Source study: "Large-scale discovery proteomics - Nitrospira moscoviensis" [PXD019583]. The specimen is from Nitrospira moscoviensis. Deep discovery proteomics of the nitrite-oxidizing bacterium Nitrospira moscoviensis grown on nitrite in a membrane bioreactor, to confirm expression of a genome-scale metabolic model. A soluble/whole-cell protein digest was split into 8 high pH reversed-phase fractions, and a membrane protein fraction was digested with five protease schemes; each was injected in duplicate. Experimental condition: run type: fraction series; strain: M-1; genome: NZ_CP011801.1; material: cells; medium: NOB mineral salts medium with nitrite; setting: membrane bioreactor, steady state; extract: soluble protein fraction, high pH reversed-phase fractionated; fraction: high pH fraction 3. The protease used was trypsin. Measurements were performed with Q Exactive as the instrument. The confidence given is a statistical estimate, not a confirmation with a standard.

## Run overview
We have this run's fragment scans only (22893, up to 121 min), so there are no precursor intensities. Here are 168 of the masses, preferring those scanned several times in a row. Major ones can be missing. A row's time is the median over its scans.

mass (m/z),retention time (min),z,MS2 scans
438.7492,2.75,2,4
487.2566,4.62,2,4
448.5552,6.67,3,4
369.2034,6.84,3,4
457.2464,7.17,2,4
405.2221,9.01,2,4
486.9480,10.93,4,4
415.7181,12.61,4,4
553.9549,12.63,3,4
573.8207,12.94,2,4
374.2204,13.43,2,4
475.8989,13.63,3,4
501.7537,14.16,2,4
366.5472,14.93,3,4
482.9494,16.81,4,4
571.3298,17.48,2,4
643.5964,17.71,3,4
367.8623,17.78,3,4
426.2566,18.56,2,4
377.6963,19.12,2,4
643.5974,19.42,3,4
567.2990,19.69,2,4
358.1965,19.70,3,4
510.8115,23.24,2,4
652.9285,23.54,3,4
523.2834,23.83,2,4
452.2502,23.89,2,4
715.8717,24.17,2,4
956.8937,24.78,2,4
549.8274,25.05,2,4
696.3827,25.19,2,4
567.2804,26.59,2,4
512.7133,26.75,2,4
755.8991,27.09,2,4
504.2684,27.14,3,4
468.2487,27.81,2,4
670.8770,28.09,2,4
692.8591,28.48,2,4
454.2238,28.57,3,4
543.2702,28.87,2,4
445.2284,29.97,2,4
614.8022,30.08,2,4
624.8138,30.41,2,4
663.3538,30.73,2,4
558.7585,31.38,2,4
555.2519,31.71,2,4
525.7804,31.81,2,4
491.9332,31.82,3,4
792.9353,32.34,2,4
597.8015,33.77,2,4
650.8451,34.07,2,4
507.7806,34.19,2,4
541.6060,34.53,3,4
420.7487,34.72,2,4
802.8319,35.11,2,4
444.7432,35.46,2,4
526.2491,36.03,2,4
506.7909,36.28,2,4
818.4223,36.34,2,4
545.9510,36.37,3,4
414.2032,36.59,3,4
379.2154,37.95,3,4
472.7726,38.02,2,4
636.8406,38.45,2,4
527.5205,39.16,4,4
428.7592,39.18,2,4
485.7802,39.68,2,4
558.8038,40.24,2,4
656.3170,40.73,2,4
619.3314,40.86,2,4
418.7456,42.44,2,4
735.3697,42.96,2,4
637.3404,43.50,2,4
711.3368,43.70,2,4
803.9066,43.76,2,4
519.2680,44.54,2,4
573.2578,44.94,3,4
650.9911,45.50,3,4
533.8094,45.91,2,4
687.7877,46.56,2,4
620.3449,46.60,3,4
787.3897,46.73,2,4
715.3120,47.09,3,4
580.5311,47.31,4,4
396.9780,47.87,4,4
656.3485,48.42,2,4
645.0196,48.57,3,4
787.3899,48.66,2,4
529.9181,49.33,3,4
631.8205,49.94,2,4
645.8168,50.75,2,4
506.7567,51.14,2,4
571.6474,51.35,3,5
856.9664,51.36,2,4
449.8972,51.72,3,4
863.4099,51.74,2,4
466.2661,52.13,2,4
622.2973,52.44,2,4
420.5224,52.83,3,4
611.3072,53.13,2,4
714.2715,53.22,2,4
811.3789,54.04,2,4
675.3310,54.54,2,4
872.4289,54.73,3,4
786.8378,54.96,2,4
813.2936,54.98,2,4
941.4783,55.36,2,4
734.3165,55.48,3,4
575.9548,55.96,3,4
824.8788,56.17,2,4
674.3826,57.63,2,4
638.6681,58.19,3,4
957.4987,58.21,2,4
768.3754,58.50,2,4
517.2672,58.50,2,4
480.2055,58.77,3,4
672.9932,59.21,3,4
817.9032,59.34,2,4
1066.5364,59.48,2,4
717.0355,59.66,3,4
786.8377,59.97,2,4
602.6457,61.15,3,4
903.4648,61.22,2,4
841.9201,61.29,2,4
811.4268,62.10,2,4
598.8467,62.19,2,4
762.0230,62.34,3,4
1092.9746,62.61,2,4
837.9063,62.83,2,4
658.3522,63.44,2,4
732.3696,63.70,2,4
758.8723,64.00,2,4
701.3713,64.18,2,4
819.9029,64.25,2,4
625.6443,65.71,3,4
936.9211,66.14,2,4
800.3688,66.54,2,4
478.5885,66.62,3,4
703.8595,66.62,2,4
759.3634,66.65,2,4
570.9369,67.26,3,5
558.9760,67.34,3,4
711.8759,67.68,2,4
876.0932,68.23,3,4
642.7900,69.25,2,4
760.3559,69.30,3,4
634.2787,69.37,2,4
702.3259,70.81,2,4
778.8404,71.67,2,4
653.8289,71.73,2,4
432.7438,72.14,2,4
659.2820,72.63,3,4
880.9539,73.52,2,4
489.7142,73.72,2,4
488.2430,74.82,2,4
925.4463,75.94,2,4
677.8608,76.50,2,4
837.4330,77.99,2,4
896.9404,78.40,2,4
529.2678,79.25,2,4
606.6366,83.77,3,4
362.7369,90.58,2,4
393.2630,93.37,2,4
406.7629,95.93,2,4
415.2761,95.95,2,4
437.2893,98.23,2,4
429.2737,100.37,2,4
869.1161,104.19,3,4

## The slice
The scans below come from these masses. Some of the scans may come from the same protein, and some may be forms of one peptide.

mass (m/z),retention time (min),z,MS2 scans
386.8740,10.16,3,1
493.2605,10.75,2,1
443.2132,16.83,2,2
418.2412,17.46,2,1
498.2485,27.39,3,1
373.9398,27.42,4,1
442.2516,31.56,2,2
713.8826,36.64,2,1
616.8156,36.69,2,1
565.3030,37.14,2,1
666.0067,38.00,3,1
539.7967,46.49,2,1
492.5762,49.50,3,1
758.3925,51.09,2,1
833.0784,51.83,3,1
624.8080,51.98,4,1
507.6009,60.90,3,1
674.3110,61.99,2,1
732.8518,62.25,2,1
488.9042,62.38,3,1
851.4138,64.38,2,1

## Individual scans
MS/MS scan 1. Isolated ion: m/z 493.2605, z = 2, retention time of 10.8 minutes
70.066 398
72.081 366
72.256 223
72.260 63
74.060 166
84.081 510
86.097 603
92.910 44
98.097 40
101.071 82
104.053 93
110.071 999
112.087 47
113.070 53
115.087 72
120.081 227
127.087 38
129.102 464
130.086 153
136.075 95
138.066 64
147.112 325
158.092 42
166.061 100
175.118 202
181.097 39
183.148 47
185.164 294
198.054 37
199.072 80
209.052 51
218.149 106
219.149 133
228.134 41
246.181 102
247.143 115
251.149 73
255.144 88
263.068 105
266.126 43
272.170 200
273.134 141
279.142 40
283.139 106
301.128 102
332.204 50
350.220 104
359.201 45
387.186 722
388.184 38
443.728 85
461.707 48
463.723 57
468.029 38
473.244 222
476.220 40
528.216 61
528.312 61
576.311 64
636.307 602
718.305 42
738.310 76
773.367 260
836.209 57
Best candidate: VIHYNSPR
Estimated confidence: very high
Not ruled out: none
Source protein: Sigma-54 dependent transcriptional regulator (atoC, A0A0K2GEN3)
Identified fragments: 110.07 = imm H | 387.19 = y6++ | 86.10 = imm L/I | 636.31 = y5+ | 70.07 = imm P | 72.08 = imm V | 185.16 = a2+ | 773.37 = y6+ | 473.24 = y4+ | 175.12 = y1+ | 272.17 = y2+ | 273.13 = HY-CO internal | 350.22 = b3+ | 301.13 = HY internal | 136.08 = imm Y | 255.14 = y2-NH3+ | 443.73 = y7++ | 251.15 = IH internal | 332.20 = b3-H2O+ | 112.09 = imm R-NH3 | 359.20 = y3+ | 158.09 = y1-NH3+

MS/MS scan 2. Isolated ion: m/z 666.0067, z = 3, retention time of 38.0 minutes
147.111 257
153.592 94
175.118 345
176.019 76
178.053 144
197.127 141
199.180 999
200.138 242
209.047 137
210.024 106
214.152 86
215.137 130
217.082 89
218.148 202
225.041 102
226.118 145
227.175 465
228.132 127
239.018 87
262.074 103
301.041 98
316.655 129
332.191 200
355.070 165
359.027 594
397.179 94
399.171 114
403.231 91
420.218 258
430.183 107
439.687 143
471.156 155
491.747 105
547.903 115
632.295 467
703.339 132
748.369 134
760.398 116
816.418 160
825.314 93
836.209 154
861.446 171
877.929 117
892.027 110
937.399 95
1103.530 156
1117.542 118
Best candidate: QLTDHGIIIEDKPDGTSR with an M+1 precursor
Estimated confidence: high
Not ruled out: none
Source protein: Cysteine--tRNA ligase (cysS, A0A0K2GIP6)
Identified fragments: 632.30 = y6+ | 175.12 = y1+ | 420.22 = y4+ | 861.45 = b8-NH3+ | 748.37 = b7-NH3+ | 316.66 = y6++ | 1117.54 = y10+ | 760.40 = y7+ | 214.15 = a2+

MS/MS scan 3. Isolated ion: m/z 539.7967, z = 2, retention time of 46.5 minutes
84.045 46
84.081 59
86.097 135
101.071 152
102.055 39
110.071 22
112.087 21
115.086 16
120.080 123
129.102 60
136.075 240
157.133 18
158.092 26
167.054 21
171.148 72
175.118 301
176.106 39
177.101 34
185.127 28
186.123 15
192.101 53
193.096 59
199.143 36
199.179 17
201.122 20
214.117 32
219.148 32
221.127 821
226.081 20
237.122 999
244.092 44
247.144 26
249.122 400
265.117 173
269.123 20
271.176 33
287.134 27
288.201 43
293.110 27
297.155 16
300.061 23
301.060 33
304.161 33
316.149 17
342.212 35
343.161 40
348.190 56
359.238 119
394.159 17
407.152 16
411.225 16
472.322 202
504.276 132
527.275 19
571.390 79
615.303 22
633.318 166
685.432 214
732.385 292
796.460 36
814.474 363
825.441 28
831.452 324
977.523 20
Best candidate: TYENVIAIR
Estimated confidence: very high
Not ruled out: none
Source protein: GMP synthase [glutamine-hydrolyzing] (guaA, A0A0K2GB03)
Identified fragments: 237.12 = a2+ | 814.47 = y7+ | 175.12 = y1+ | 136.08 = imm Y | 685.43 = y6+ | 472.32 = y4+ | 265.12 = b2+ | 86.10 = imm L/I | 359.24 = y3+ | 571.39 = y5+ | 84.05 = imm E-H2O | 244.09 = EN internal | 288.20 = y2+ | 343.16 = ENV internal | 102.06 = imm E | 796.46 = y7-H2O+ | 342.21 = y3-NH3+ | 271.18 = y2-NH3+ | 214.12 = NV internal | 185.13 = IA internal | 293.11 = YE internal | 158.09 = y1-NH3+ | 112.09 = imm R-NH3 | 226.08 = EN-H2O internal | 157.13 = IA-CO internal | 394.16 = b3+ | 407.15 = YEN internal | 186.12 = NV-CO internal

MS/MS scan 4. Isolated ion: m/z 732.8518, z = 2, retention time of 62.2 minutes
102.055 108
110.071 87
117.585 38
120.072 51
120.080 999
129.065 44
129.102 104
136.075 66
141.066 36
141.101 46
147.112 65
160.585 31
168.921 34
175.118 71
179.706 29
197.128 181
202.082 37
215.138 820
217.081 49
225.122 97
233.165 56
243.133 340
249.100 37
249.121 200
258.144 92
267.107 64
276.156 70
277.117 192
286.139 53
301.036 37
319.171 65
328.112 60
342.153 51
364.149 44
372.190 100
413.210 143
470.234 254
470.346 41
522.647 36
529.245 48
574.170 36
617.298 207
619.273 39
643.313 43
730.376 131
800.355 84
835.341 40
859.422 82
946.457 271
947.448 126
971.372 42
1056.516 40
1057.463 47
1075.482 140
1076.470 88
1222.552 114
Best candidate: ELFESELFGHEK
Estimated confidence: very high
Not ruled out: none
Source protein: Sigma-54 dependent transcriptional regulator (atoC, A0A0K2GEN3)
Identified fragments: 120.08 = imm F | 215.14 = a2+ | 243.13 = b2+ | 946.46 = y8+ | 470.23 = y4+ | 617.30 = y5+ | 249.12 = FE-CO internal | 277.12 = FE internal | 413.21 = y3+ | 1075.48 = y9+ | 730.38 = y6+ | 1222.55 = y10+ | 102.06 = a1+ | 129.10 = y1-H2O+ | 372.19 = b3-H2O+ | 225.12 = b2-H2O+ | 258.14 = y2-H2O+ | 110.07 = imm H | 859.42 = y7+ | 276.16 = y2+ | 147.11 = y1+ | 267.11 = HE internal | 342.15 = FGH internal | 217.08 = ES internal | 529.25 = y9-H2O++ | 364.15 = FES internal

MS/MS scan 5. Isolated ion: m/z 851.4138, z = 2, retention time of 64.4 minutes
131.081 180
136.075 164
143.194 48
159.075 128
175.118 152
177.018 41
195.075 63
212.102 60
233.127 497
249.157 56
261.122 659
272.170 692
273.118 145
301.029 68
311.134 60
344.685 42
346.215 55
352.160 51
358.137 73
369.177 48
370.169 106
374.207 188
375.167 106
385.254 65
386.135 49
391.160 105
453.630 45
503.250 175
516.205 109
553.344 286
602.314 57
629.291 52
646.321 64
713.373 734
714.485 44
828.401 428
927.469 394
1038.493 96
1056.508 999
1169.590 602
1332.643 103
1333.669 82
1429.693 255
Best candidate: SANPYIEVDC[Carbamidomethyl]PAIPR
Estimated confidence: very high
Not ruled out: none
Source protein: Sigma-54 dependent transcriptional regulator (atoC, A0A0K2GEN3)
Identified fragments: 1056.51 = y9+ | 713.37 = y6+ | 272.17 = y2+ | 261.12 = PY internal | 1169.59 = y10+ | 233.13 = PY-CO internal | 828.40 = y7+ | 927.47 = y8+ | 553.34 = y5+ | 1429.69 = y12+ | 374.21 = PYI internal | 131.08 = a2+ | 503.25 = PYIE internal | 136.08 = imm Y | 175.12 = y1+ | 273.12 = b3+ | 159.08 = b2+ | 516.21 = b5-NH3+ | 375.17 = NPY internal | 370.17 = b4+ | 1332.64 = y11+ | 1038.49 = y9-H2O+ | 385.25 = y3+ | 646.32 = b6+ | 212.10 = NP internal | 602.31 = PYIEV internal | 629.29 = b6-NH3+ | 352.16 = b4-H2O+

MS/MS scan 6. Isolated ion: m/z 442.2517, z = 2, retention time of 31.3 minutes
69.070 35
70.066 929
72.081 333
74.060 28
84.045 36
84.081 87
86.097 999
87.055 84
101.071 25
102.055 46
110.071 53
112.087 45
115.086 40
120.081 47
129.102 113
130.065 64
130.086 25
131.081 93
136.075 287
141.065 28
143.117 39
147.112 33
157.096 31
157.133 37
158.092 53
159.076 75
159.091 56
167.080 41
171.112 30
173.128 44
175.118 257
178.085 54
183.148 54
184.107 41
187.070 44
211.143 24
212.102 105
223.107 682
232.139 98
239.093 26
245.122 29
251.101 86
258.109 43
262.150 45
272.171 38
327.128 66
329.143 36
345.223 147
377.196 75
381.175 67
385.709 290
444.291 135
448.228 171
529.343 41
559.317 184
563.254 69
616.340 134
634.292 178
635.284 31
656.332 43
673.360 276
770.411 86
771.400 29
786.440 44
Best candidate: IPNDVLGR
Estimated confidence: very high
Not ruled out: none
Source protein: GMP synthase [glutamine-hydrolyzing] (guaA, A0A0K2GB03)
Identified fragments: 86.10 = imm L/I | 70.07 = imm P | 72.08 = imm V | 385.71 = y7++ | 673.36 = y6+ | 175.12 = y1+ | 559.32 = y5+ | 345.22 = y3+ | 444.29 = y4+ | 212.10 = PN internal | 232.14 = y2+ | 770.41 = y7+ | 87.06 = imm N | 377.20 = y7-NH3++ | 327.13 = PND internal | 183.15 = a2+ | 158.09 = y1-NH3+ | 112.09 = imm R-NH3 | 656.33 = y6-NH3+ | 184.11 = PN-CO internal | 143.12 = LG-CO internal | 329.14 = NDV internal | 171.11 = LG internal | 211.14 = b2+

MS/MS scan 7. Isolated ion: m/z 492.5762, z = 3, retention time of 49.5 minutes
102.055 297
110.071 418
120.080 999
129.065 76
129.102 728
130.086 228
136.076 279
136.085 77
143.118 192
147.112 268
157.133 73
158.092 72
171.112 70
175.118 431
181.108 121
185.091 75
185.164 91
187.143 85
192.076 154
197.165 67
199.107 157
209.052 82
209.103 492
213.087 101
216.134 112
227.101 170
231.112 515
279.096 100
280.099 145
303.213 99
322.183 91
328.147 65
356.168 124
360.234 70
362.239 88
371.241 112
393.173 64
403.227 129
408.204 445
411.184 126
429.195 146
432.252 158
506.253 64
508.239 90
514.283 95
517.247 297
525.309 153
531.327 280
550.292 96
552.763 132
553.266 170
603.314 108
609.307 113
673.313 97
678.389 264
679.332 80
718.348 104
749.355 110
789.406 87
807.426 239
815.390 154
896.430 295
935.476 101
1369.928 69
Best candidate: [Gln->pyro-Glu]-QFIAHFEEESKK
Estimated confidence: very high
Not ruled out: none
Source protein: GMP synthase [glutamine-hydrolyzing] (guaA, A0A0K2GB03)
Identified fragments: 120.08 = imm F | 129.10 = y1-H2O+ | 231.11 = a2+ | 110.07 = imm H | 102.06 = imm E | 517.25 = y8++ | 896.43 = y7+ | 147.11 = y1+ | 130.09 = y1-NH3+ | 553.27 = y9++ iso1 | 552.76 = y9++ | 356.17 = AHF internal | 609.31 = y10++ | 749.36 = y6+ | 322.18 = IAH internal | 508.24 = y8-H2O++ | 362.24 = y3+
Probable second peptide in the scan: PETTLQEFVERK [z=3] - 227.10 = b2+ | 303.21 = y2+ | 328.15 = b3+ | 429.20 = b4+ | 432.25 = y3+ | 678.39 = y5+ | 807.43 = y6+

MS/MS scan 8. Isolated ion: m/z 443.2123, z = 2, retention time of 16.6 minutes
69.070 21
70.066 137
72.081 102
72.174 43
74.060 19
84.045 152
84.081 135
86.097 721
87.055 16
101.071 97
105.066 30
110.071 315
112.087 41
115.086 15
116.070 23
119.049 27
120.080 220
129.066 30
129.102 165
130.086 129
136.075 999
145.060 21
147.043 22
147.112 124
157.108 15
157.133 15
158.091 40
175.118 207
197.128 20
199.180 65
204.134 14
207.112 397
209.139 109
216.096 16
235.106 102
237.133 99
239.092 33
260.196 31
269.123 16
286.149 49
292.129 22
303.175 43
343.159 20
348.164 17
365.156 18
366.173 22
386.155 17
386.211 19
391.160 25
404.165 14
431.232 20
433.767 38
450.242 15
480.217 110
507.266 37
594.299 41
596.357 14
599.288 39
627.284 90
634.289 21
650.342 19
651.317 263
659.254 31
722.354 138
Best candidate: YAGSGFQR
Estimated confidence: very high
Not ruled out: none
Source protein: Cysteine--tRNA ligase (cysS, A0A0K2GIP6)
Identified fragments: 136.08 = imm Y | 207.11 = a2+ | 651.32 = y6+ | 120.08 = imm F | 175.12 = y1+ | 84.05 = imm Q-NH3 | 722.35 = y7+ | 235.11 = b2+ | 101.07 = imm Q | 286.15 = y2-NH3+ | 303.18 = y2+ | 112.09 = imm R-NH3 | 594.30 = y5+ | 158.09 = y1-NH3+ | 507.27 = y4+ | 129.07 = AG internal | 292.13 = b3+ | 634.29 = y6-NH3+ | 145.06 = GS internal | 216.10 = AGS internal | 157.11 = y1-H2O+ | 450.24 = y3+

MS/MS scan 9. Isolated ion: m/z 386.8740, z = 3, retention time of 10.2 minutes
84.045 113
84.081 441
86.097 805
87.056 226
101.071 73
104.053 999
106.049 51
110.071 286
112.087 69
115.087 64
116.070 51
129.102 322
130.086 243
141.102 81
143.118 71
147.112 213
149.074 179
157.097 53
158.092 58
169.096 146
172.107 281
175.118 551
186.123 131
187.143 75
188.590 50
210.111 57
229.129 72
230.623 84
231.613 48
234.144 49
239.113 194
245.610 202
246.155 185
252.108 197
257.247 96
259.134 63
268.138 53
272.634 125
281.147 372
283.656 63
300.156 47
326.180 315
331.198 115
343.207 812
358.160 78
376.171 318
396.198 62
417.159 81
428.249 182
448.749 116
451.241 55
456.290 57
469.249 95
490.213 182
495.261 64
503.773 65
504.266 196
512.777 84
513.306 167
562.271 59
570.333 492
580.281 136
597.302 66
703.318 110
Best candidate: THHNVGGLPAR
Estimated confidence: very high
Not ruled out: none
Source protein: GMP synthase [glutamine-hydrolyzing] (guaA, A0A0K2GB03)
Identified fragments: 343.21 = y3+ | 86.10 = imm L/I | 175.12 = y1+ | 570.33 = y6+ | 129.10 = VG-CO internal | 376.17 = b3+ | 326.18 = y3-NH3+ | 110.07 = imm H | 172.11 = y3++ | 87.06 = imm N | 245.61 = b4++ | 252.11 = HN internal | 239.11 = b2+ | 246.16 = y2+ | 490.21 = b4+ | 169.10 = PA internal | 703.32 = b7+ | 141.10 = PA-CO internal | 358.16 = b3-H2O+ | 229.13 = y2-NH3+ | 112.09 = imm R-NH3 | 158.09 = y1-NH3+ | 456.29 = y4+ | 157.10 = VG internal | 188.59 = b3++

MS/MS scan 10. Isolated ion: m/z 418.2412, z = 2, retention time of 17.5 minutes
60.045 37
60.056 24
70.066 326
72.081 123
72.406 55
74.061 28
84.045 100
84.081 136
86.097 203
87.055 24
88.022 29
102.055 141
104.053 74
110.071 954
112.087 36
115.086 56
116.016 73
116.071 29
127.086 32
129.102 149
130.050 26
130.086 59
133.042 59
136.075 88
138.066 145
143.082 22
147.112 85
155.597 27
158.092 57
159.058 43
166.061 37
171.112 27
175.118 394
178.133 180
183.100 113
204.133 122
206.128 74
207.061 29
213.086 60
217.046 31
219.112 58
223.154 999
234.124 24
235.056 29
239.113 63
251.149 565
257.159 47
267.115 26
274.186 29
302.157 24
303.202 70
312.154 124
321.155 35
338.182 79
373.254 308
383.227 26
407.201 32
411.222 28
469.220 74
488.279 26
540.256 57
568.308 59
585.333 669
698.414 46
Best candidate: HLPDVVR
Estimated confidence: very high
Not ruled out: none
Source protein: Putative Response regulator, CheY like (Modular protein) (NITMOv2_2469, A0A0K2GE55)
Identified fragments: 223.15 = a2+ | 110.07 = imm H | 585.33 = y5+ | 251.15 = b2+ | 175.12 = y1+ | 70.07 = imm P | 373.25 = y3+ | 86.10 = imm L/I | 312.15 = PDV internal | 72.08 = imm V | 213.09 = PD internal | 568.31 = y5-NH3+ | 158.09 = y1-NH3+ | 257.16 = y2-NH3+ | 698.41 = y6+ | 112.09 = imm R-NH3 | 274.19 = y2+ | 411.22 = PDVV internal | 488.28 = y4+

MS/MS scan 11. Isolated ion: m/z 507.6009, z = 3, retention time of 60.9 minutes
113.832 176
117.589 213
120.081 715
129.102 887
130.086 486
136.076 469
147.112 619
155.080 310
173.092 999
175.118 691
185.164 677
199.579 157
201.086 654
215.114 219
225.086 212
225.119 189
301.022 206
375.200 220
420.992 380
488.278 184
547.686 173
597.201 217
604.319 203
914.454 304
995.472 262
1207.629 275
Best candidate: AELVIDDRSDLFK
Estimated confidence: high
Not ruled out: none
Source protein: GMP synthase [glutamine-hydrolyzing] (guaA, A0A0K2GB03)
Identified fragments: 173.09 = a2+ | 129.10 = y1-H2O+ | 120.08 = imm F | 201.09 = b2+ | 147.11 = y1+ | 130.09 = y1-NH3+ | 1207.63 = y10+ | 995.47 = y8+ | 604.32 = y10++

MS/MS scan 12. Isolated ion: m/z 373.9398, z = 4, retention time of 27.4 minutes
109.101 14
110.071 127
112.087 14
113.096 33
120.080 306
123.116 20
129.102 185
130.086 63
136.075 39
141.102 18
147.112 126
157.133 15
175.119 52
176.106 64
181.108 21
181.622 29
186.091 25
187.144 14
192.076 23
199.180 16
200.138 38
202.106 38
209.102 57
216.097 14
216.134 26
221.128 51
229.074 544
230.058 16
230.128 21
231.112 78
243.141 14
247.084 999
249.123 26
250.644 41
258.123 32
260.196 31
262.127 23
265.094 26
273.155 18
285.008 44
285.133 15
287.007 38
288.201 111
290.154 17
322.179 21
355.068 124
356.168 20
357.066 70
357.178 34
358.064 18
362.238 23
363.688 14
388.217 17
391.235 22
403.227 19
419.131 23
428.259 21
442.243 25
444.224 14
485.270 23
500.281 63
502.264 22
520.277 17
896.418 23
Best candidate: QFIAHFEEESKK
Estimated confidence: low
Not ruled out: none
Source protein: GMP synthase [glutamine-hydrolyzing] (guaA, A0A0K2GB03), if the peptide is right
Identified fragments: 120.08 = imm F | 129.10 = y1-H2O+ | 110.07 = imm H | 147.11 = y1+ | 130.09 = y1-NH3+ | 258.12 = b2-H2O+ | 181.62 = y3++ | 442.24 = b4-H2O+ | 362.24 = y3+ | 290.15 = b5-H2O++ | 363.69 = b6-H2O++

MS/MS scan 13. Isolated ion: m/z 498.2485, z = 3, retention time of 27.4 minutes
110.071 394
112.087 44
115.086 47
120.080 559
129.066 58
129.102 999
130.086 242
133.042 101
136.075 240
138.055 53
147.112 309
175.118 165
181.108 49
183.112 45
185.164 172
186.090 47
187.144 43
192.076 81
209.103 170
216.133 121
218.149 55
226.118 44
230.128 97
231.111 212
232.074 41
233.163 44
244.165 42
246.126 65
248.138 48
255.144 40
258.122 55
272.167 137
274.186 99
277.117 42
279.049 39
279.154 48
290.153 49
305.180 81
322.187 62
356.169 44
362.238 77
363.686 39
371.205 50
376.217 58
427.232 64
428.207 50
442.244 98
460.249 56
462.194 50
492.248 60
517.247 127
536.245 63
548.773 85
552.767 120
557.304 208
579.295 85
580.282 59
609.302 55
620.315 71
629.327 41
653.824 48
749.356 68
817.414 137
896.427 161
Compared with scan 7, this peptide measures about 17.02 Da heavier. Recurring here: that scan's y1+, y3+, y6+, y7+, y8++, y9++ and y10++.
Best candidate: QFIAHFEEESKK
Estimated confidence: very high
Not ruled out: none
Source protein: GMP synthase [glutamine-hydrolyzing] (guaA, A0A0K2GB03)
Identified fragments: 129.10 = y1-H2O+ | 120.08 = imm F | 110.07 = imm H | 147.11 = y1+ | 130.09 = y1-NH3+ | 896.43 = y7+ | 517.25 = y8++ | 552.77 = y9++ | 442.24 = b4-H2O+ | 579.30 = b5-H2O+ | 362.24 = y3+ | 620.32 = y5+ | 749.36 = y6+ | 322.19 = IAH internal | 492.25 = prec-H2O+++ | 580.28 = b5-NH3+ | 460.25 = b4+ | 609.30 = y10++ | 258.12 = b2-H2O+ | 428.21 = b7-H2O++ | 371.21 = b3-H2O+ | 290.15 = b5-H2O++ | 248.14 = a2+ | 356.17 = AHF internal | 363.69 = b6-H2O++

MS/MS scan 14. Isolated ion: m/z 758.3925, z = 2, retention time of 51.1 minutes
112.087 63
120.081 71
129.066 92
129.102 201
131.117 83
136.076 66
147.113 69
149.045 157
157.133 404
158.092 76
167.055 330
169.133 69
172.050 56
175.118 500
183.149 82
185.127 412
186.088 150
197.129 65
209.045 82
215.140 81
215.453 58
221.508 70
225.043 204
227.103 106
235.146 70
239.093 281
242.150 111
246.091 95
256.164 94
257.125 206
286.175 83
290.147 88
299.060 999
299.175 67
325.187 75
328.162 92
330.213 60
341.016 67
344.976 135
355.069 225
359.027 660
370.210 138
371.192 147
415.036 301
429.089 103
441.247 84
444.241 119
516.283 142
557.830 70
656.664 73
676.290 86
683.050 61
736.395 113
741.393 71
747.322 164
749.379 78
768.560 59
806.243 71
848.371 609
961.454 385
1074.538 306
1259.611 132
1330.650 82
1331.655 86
Best candidate: ALAGQLLTAQEEDR with an M+1 precursor
Estimated confidence: very high
Not ruled out: none
Source protein: Oxygen sensor histidine kinase NreB (NITMOv2_4018, A0A0K2GII0)
Identified fragments: 848.37 = y7+ | 175.12 = y1+ | 185.13 = b2+ | 157.13 = a2+ | 961.45 = y8+ | 1074.54 = y9+ | 257.13 = AGQ internal | 747.32 = y6+ | 370.21 = LAGQ internal | 1259.61 = y11+ | 242.15 = LAG internal | 256.16 = b3+ | 290.15 = y2+ | 1331.66 = y12+ iso1 | 676.29 = y5+ | 441.25 = b5+ | 286.18 = LTA internal | 1330.65 = y12+ | 749.38 = prec-NH3++ | 158.09 = y1-NH3+ | 112.09 = imm R-NH3

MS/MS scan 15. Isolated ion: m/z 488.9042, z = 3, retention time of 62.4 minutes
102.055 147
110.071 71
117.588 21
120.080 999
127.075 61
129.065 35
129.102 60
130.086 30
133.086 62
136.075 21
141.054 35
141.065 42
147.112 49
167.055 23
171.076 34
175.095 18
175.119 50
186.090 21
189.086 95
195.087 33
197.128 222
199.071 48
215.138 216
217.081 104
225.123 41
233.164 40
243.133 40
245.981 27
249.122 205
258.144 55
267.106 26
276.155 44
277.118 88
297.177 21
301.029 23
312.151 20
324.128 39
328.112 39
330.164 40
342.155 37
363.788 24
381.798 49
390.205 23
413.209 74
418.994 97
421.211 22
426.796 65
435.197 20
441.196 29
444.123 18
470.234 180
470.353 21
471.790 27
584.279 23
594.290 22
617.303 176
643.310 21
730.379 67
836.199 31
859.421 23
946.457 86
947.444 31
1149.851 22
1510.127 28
Same neutral mass as scan 4, at another charge and at about the same time. The peaks in common include scan 4's y1+, y2+, y3+, y4+, y5+, y6+, y7+ and y8+.
Best candidate: ELFESELFGHEK
Estimated confidence: very high
Not ruled out: none
Source protein: Sigma-54 dependent transcriptional regulator (atoC, A0A0K2GEN3)
Identified fragments: 120.08 = imm F | 215.14 = a2+ | 249.12 = FE-CO internal | 470.23 = y4+ | 617.30 = y5+ | 102.06 = a1+ | 217.08 = ES internal | 189.09 = ES-CO internal | 277.12 = FE internal | 946.46 = y8+ | 413.21 = y3+ | 110.07 = imm H | 730.38 = y6+ | 129.10 = y1-H2O+ | 258.14 = y2-H2O+ | 147.11 = y1+ | 199.07 = ES-H2O internal | 276.16 = y2+ | 225.12 = b2-H2O+ | 330.16 = SEL internal | 243.13 = b2+ | 324.13 = GHE internal | 342.16 = FGH internal | 195.09 = GH internal | 130.09 = y1-NH3+ | 267.11 = HE internal | 859.42 = y7+ | 390.21 = b3+ | 421.21 = y7-H2O++ | 312.15 = SEL-H2O internal

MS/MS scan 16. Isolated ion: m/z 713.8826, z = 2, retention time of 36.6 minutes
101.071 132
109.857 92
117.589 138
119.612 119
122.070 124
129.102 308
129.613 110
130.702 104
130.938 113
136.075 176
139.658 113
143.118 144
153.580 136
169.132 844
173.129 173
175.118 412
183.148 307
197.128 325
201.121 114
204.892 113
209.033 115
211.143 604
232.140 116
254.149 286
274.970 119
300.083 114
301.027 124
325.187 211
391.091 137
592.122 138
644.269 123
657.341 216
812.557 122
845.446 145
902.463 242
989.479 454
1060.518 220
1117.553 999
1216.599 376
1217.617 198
Best candidate: IPVGASGSEQNIVR
Estimated confidence: very high
Not ruled out: none
Source protein: Lipoprotein (NITMOv2_1120, A0A0K2G9A4)
Identified fragments: 1117.55 = y11+ | 211.14 = b2+ | 175.12 = y1+ | 183.15 = a2+ | 254.15 = PVG internal | 902.46 = y8+ | 657.34 = y13++ | 325.19 = PVGA internal | 845.45 = y7+ | 101.07 = imm Q

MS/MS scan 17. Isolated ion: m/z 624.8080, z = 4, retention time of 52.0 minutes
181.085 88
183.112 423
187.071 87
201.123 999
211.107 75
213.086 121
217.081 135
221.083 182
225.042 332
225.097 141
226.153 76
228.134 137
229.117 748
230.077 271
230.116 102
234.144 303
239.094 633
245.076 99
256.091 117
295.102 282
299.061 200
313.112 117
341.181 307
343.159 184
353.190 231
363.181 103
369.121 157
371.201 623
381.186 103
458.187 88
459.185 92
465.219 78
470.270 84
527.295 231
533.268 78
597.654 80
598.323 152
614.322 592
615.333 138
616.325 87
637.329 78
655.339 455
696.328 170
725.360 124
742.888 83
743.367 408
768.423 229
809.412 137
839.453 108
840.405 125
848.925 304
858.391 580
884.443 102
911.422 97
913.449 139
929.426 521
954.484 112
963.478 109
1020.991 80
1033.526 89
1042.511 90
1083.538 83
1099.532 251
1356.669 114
Best candidate: IDLNDTGAPDKGSLGLADESGVHSK
Estimated confidence: very high
Not ruled out: none
Source protein: Uncharacterized protein (NITMOv2_1109, A0A0K2G9C6)
Identified fragments: 201.12 = a2+ | 229.12 = b2+ | 371.20 = y3+ | 614.32 = y6+ | 858.39 = y8+ | 929.43 = y9+ | 743.37 = y7+ | 341.18 = PDK internal | 848.93 = y17++ | 234.14 = y2+ | 230.08 = ND internal | 1099.53 = y11+ | 353.19 = y3-H2O+ | 527.30 = y5+ | 343.16 = DLN internal | 225.10 = HS internal | 228.13 = LN internal | 217.08 = DT internal | 840.41 = y17-NH3++ | 725.36 = y7-H2O+ | 213.09 = PD internal | 1356.67 = y14+ | 963.48 = y20++ | 363.18 = y7-H2O++ | 381.19 = SGVH internal | 884.44 = y18++ | 245.08 = DE internal | 911.42 = y9-H2O+ | 1042.51 = y10+ | 458.19 = DLND internal | 187.07 = AD internal | 470.27 = y4+ | 742.89 = y15++ | 1020.99 = y21++ | 465.22 = y9++ | 211.11 = b2-H2O+

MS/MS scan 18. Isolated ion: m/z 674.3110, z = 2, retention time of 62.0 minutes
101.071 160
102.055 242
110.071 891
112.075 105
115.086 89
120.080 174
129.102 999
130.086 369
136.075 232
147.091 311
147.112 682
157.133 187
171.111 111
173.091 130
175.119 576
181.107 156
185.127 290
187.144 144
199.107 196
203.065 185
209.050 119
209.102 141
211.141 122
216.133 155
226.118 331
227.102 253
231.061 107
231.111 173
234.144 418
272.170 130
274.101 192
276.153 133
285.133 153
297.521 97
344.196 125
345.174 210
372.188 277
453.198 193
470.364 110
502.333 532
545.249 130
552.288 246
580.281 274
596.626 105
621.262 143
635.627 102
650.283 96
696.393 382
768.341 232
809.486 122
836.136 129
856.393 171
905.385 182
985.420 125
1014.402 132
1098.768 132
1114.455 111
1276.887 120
Against scan 7, this peptide measures about 128.10 Da lighter. Recurring here: scan 7's y1+. Shifted by that mass, divided by the ion's charge: that scan's y3+ to 234.14 (y2+ here), y6+ to 621.26 (y5+ here), y7+ to 768.34 (y6+ here), y8++ to 453.20 (y7++ here), y10++ to 545.25 (y9++ here).
Best candidate: [Gln->pyro-Glu]-QFIAHFEEESK
Estimated confidence: very high
Not ruled out: none
Source protein: GMP synthase [glutamine-hydrolyzing] (guaA, A0A0K2GB03)
Identified fragments: 129.10 = y1-H2O+ | 110.07 = imm H | 147.11 = y1+ | 234.14 = y2+ | 130.09 = y1-NH3+ | 372.19 = b3+ | 580.28 = b5+ | 552.29 = a5+ | 102.06 = imm E | 768.34 = y6+ | 345.17 = y3-H2O+ | 453.20 = y7++ | 905.39 = y7+ | 120.08 = imm F | 231.11 = a2+ | 856.39 = b7+ | 101.07 = imm Q | 216.13 = y2-H2O+ | 621.26 = y5+ | 545.25 = y9++ | 985.42 = b8+ | 344.20 = a3+ | 1114.46 = b9+

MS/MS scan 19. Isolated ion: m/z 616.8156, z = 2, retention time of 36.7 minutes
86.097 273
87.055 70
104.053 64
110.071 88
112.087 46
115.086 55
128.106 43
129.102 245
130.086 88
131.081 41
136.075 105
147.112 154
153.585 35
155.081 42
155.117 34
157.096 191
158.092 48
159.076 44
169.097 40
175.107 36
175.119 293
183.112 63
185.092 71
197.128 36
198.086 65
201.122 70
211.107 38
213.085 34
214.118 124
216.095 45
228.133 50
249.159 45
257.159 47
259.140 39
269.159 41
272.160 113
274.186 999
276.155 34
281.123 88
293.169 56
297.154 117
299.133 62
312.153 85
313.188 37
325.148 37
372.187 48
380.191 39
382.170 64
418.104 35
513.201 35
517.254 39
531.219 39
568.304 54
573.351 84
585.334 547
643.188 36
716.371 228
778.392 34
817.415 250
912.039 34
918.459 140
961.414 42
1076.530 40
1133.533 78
Best candidate: VGGTTTMPVDVR
Estimated confidence: very high
Not ruled out: none
Source protein: Sigma-54 dependent transcriptional regulator (atoC, A0A0K2GEN3)
Identified fragments: 274.19 = y2+ | 585.33 = y5+ | 175.12 = y1+ | 817.42 = y7+ | 129.10 = a2+ | 716.37 = y6+ | 157.10 = b2+ | 918.46 = y8+ | 214.12 = b3+ | 297.15 = b4-H2O+ | 312.15 = PVD internal | 1133.53 = y11+ | 198.09 = GGT-H2O internal | 104.05 = imm M | 568.30 = y5-NH3+ | 372.19 = y3-NH3+ | 158.09 = y1-NH3+ | 257.16 = y2-NH3+ | 112.09 = imm R-NH3 | 216.10 = GGT internal | 159.08 = GT internal | 131.08 = GT-CO internal | 1076.53 = y10+ | 517.25 = b6+ | 197.13 = PV internal

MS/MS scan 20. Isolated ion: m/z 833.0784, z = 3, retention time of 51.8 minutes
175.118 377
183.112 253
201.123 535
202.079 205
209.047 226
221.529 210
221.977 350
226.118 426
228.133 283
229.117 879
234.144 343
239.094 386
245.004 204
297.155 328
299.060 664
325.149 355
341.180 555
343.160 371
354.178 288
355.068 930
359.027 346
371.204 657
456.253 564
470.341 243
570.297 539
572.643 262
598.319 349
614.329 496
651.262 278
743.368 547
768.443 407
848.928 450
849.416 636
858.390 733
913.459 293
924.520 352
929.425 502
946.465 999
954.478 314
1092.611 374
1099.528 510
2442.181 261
Best candidate: IDLNDTGAPDKGSLGLADESGVHSK with an M+1 precursor
Estimated confidence: high
Not ruled out: none
Source protein: Uncharacterized protein (NITMOv2_1109, A0A0K2G9C6)
Identified fragments: 229.12 = b2+ | 858.39 = y8+ | 371.20 = y3+ | 456.25 = b4+ | 341.18 = PDK internal | 743.37 = y7+ | 201.12 = a2+ | 1099.53 = y11+ | 929.43 = y9+ | 614.33 = y6+ | 848.93 = y17++ | 226.12 = GAP internal | 343.16 = DLN internal | 598.32 = PDKGSL internal | 234.14 = y2+ | 954.48 = y20-H2O++ | 354.18 = y3-NH3+

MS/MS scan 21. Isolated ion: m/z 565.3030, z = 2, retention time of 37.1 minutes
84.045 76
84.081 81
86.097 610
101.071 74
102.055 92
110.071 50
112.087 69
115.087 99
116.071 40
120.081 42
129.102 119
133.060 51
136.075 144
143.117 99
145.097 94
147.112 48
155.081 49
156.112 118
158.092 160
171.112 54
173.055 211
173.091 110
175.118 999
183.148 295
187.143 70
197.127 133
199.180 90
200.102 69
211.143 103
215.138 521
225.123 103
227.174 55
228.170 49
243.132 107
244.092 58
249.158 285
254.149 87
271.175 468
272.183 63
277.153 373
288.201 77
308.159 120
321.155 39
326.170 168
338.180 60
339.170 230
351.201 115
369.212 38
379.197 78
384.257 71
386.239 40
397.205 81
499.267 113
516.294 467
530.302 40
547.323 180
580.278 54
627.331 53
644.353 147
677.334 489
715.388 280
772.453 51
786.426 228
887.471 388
Best candidate: ELTAAQPMIR
Estimated confidence: very high
Not ruled out: none
Source protein: Putative Response regulator, CheY like (Modular protein) (NITMOv2_2469, A0A0K2GE55)
Identified fragments: 175.12 = y1+ | 86.10 = imm L/I | 215.14 = a2+ | 271.18 = y2-NH3+ | 516.29 = y4+ | 887.47 = y8+ | 715.39 = y6+ | 786.43 = y7+ | 326.17 = b3-H2O+ | 158.09 = y1-NH3+ | 644.35 = y5+ | 499.27 = y4-NH3+ | 173.09 = TA internal | 243.13 = b2+ | 225.12 = b2-H2O+ | 145.10 = TA-CO internal | 102.06 = a1+ | 397.21 = b4-H2O+ | 288.20 = y2+ | 84.05 = imm E-H2O | 101.07 = imm Q | 112.09 = imm R-NH3 | 200.10 = AQ internal | 627.33 = y5-NH3+ | 155.08 = TA-H2O internal

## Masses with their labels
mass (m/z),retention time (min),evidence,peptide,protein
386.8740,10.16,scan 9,THHNVGGLPAR,guaA
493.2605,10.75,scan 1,VIHYNSPR,atoC
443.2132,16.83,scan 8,YAGSGFQR,cysS
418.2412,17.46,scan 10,HLPDVVR,"Putative Response regulator, CheY like (Modular protein) (A0A0K2GE55)"
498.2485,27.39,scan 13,QFIAHFEEESKK,guaA
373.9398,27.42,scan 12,QFIAHFEEESKK (uncertain),"guaA, if the peptide is right"
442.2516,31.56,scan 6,IPNDVLGR,guaA
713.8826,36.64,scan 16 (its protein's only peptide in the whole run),IPVGASGSEQNIVR,Lipoprotein (A0A0K2G9A4) (rests on one peptide)
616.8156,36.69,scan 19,VGGTTTMPVDVR,atoC
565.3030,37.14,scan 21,ELTAAQPMIR,"Putative Response regulator, CheY like (Modular protein) (A0A0K2GE55)"
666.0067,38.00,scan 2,QLTDHGIIIEDKPDGTSR with an M+1 precursor,cysS
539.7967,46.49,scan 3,TYENVIAIR,guaA
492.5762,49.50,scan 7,[Gln->pyro-Glu]-QFIAHFEEESKK,guaA
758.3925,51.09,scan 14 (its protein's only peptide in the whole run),ALAGQLLTAQEEDR with an M+1 precursor,Oxygen sensor histidine kinase NreB (A0A0K2GII0) (rests on one peptide)
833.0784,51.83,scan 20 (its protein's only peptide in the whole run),IDLNDTGAPDKGSLGLADESGVHSK with an M+1 precursor,Uncharacterized protein (A0A0K2G9C6) (rests on one peptide)
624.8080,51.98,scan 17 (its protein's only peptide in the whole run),IDLNDTGAPDKGSLGLADESGVHSK,Uncharacterized protein (A0A0K2G9C6) (rests on one peptide)
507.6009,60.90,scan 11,AELVIDDRSDLFK,guaA
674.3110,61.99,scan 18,[Gln->pyro-Glu]-QFIAHFEEESK,guaA
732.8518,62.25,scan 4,ELFESELFGHEK,atoC
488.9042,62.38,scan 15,ELFESELFGHEK,atoC
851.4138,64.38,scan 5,SANPYIEVDC[Carbamidomethyl]PAIPR,atoC

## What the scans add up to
- Scans 1, 4, 5, 15 and 19: 4 peptides of Sigma-54 dependent transcriptional regulator (atoC, A0A0K2GEN3). These scans cover residues 184-218 and 268-279 of its 470 residues.
- Scans 2 and 8: 2 peptides of Cysteine--tRNA ligase (cysS, A0A0K2GIP6). These scans cover residues 351-358 and 471-488 of its 491 residues.
- Scans 3, 6, 7, 9, 11, 13 and 18: 6 peptides of GMP synthase [glutamine-hydrolyzing] (guaA, A0A0K2GB03). These scans cover residues 109-121, 308-319, 350-360, 458-466 and 481-488 of its 518 residues. Scan 12 may belong here too.
- Scans 10 and 21: 2 peptides of Putative Response regulator, CheY like (Modular protein) (NITMOv2_2469, A0A0K2GE55). These scans cover residues 265-274 and 304-310 of its 382 residues.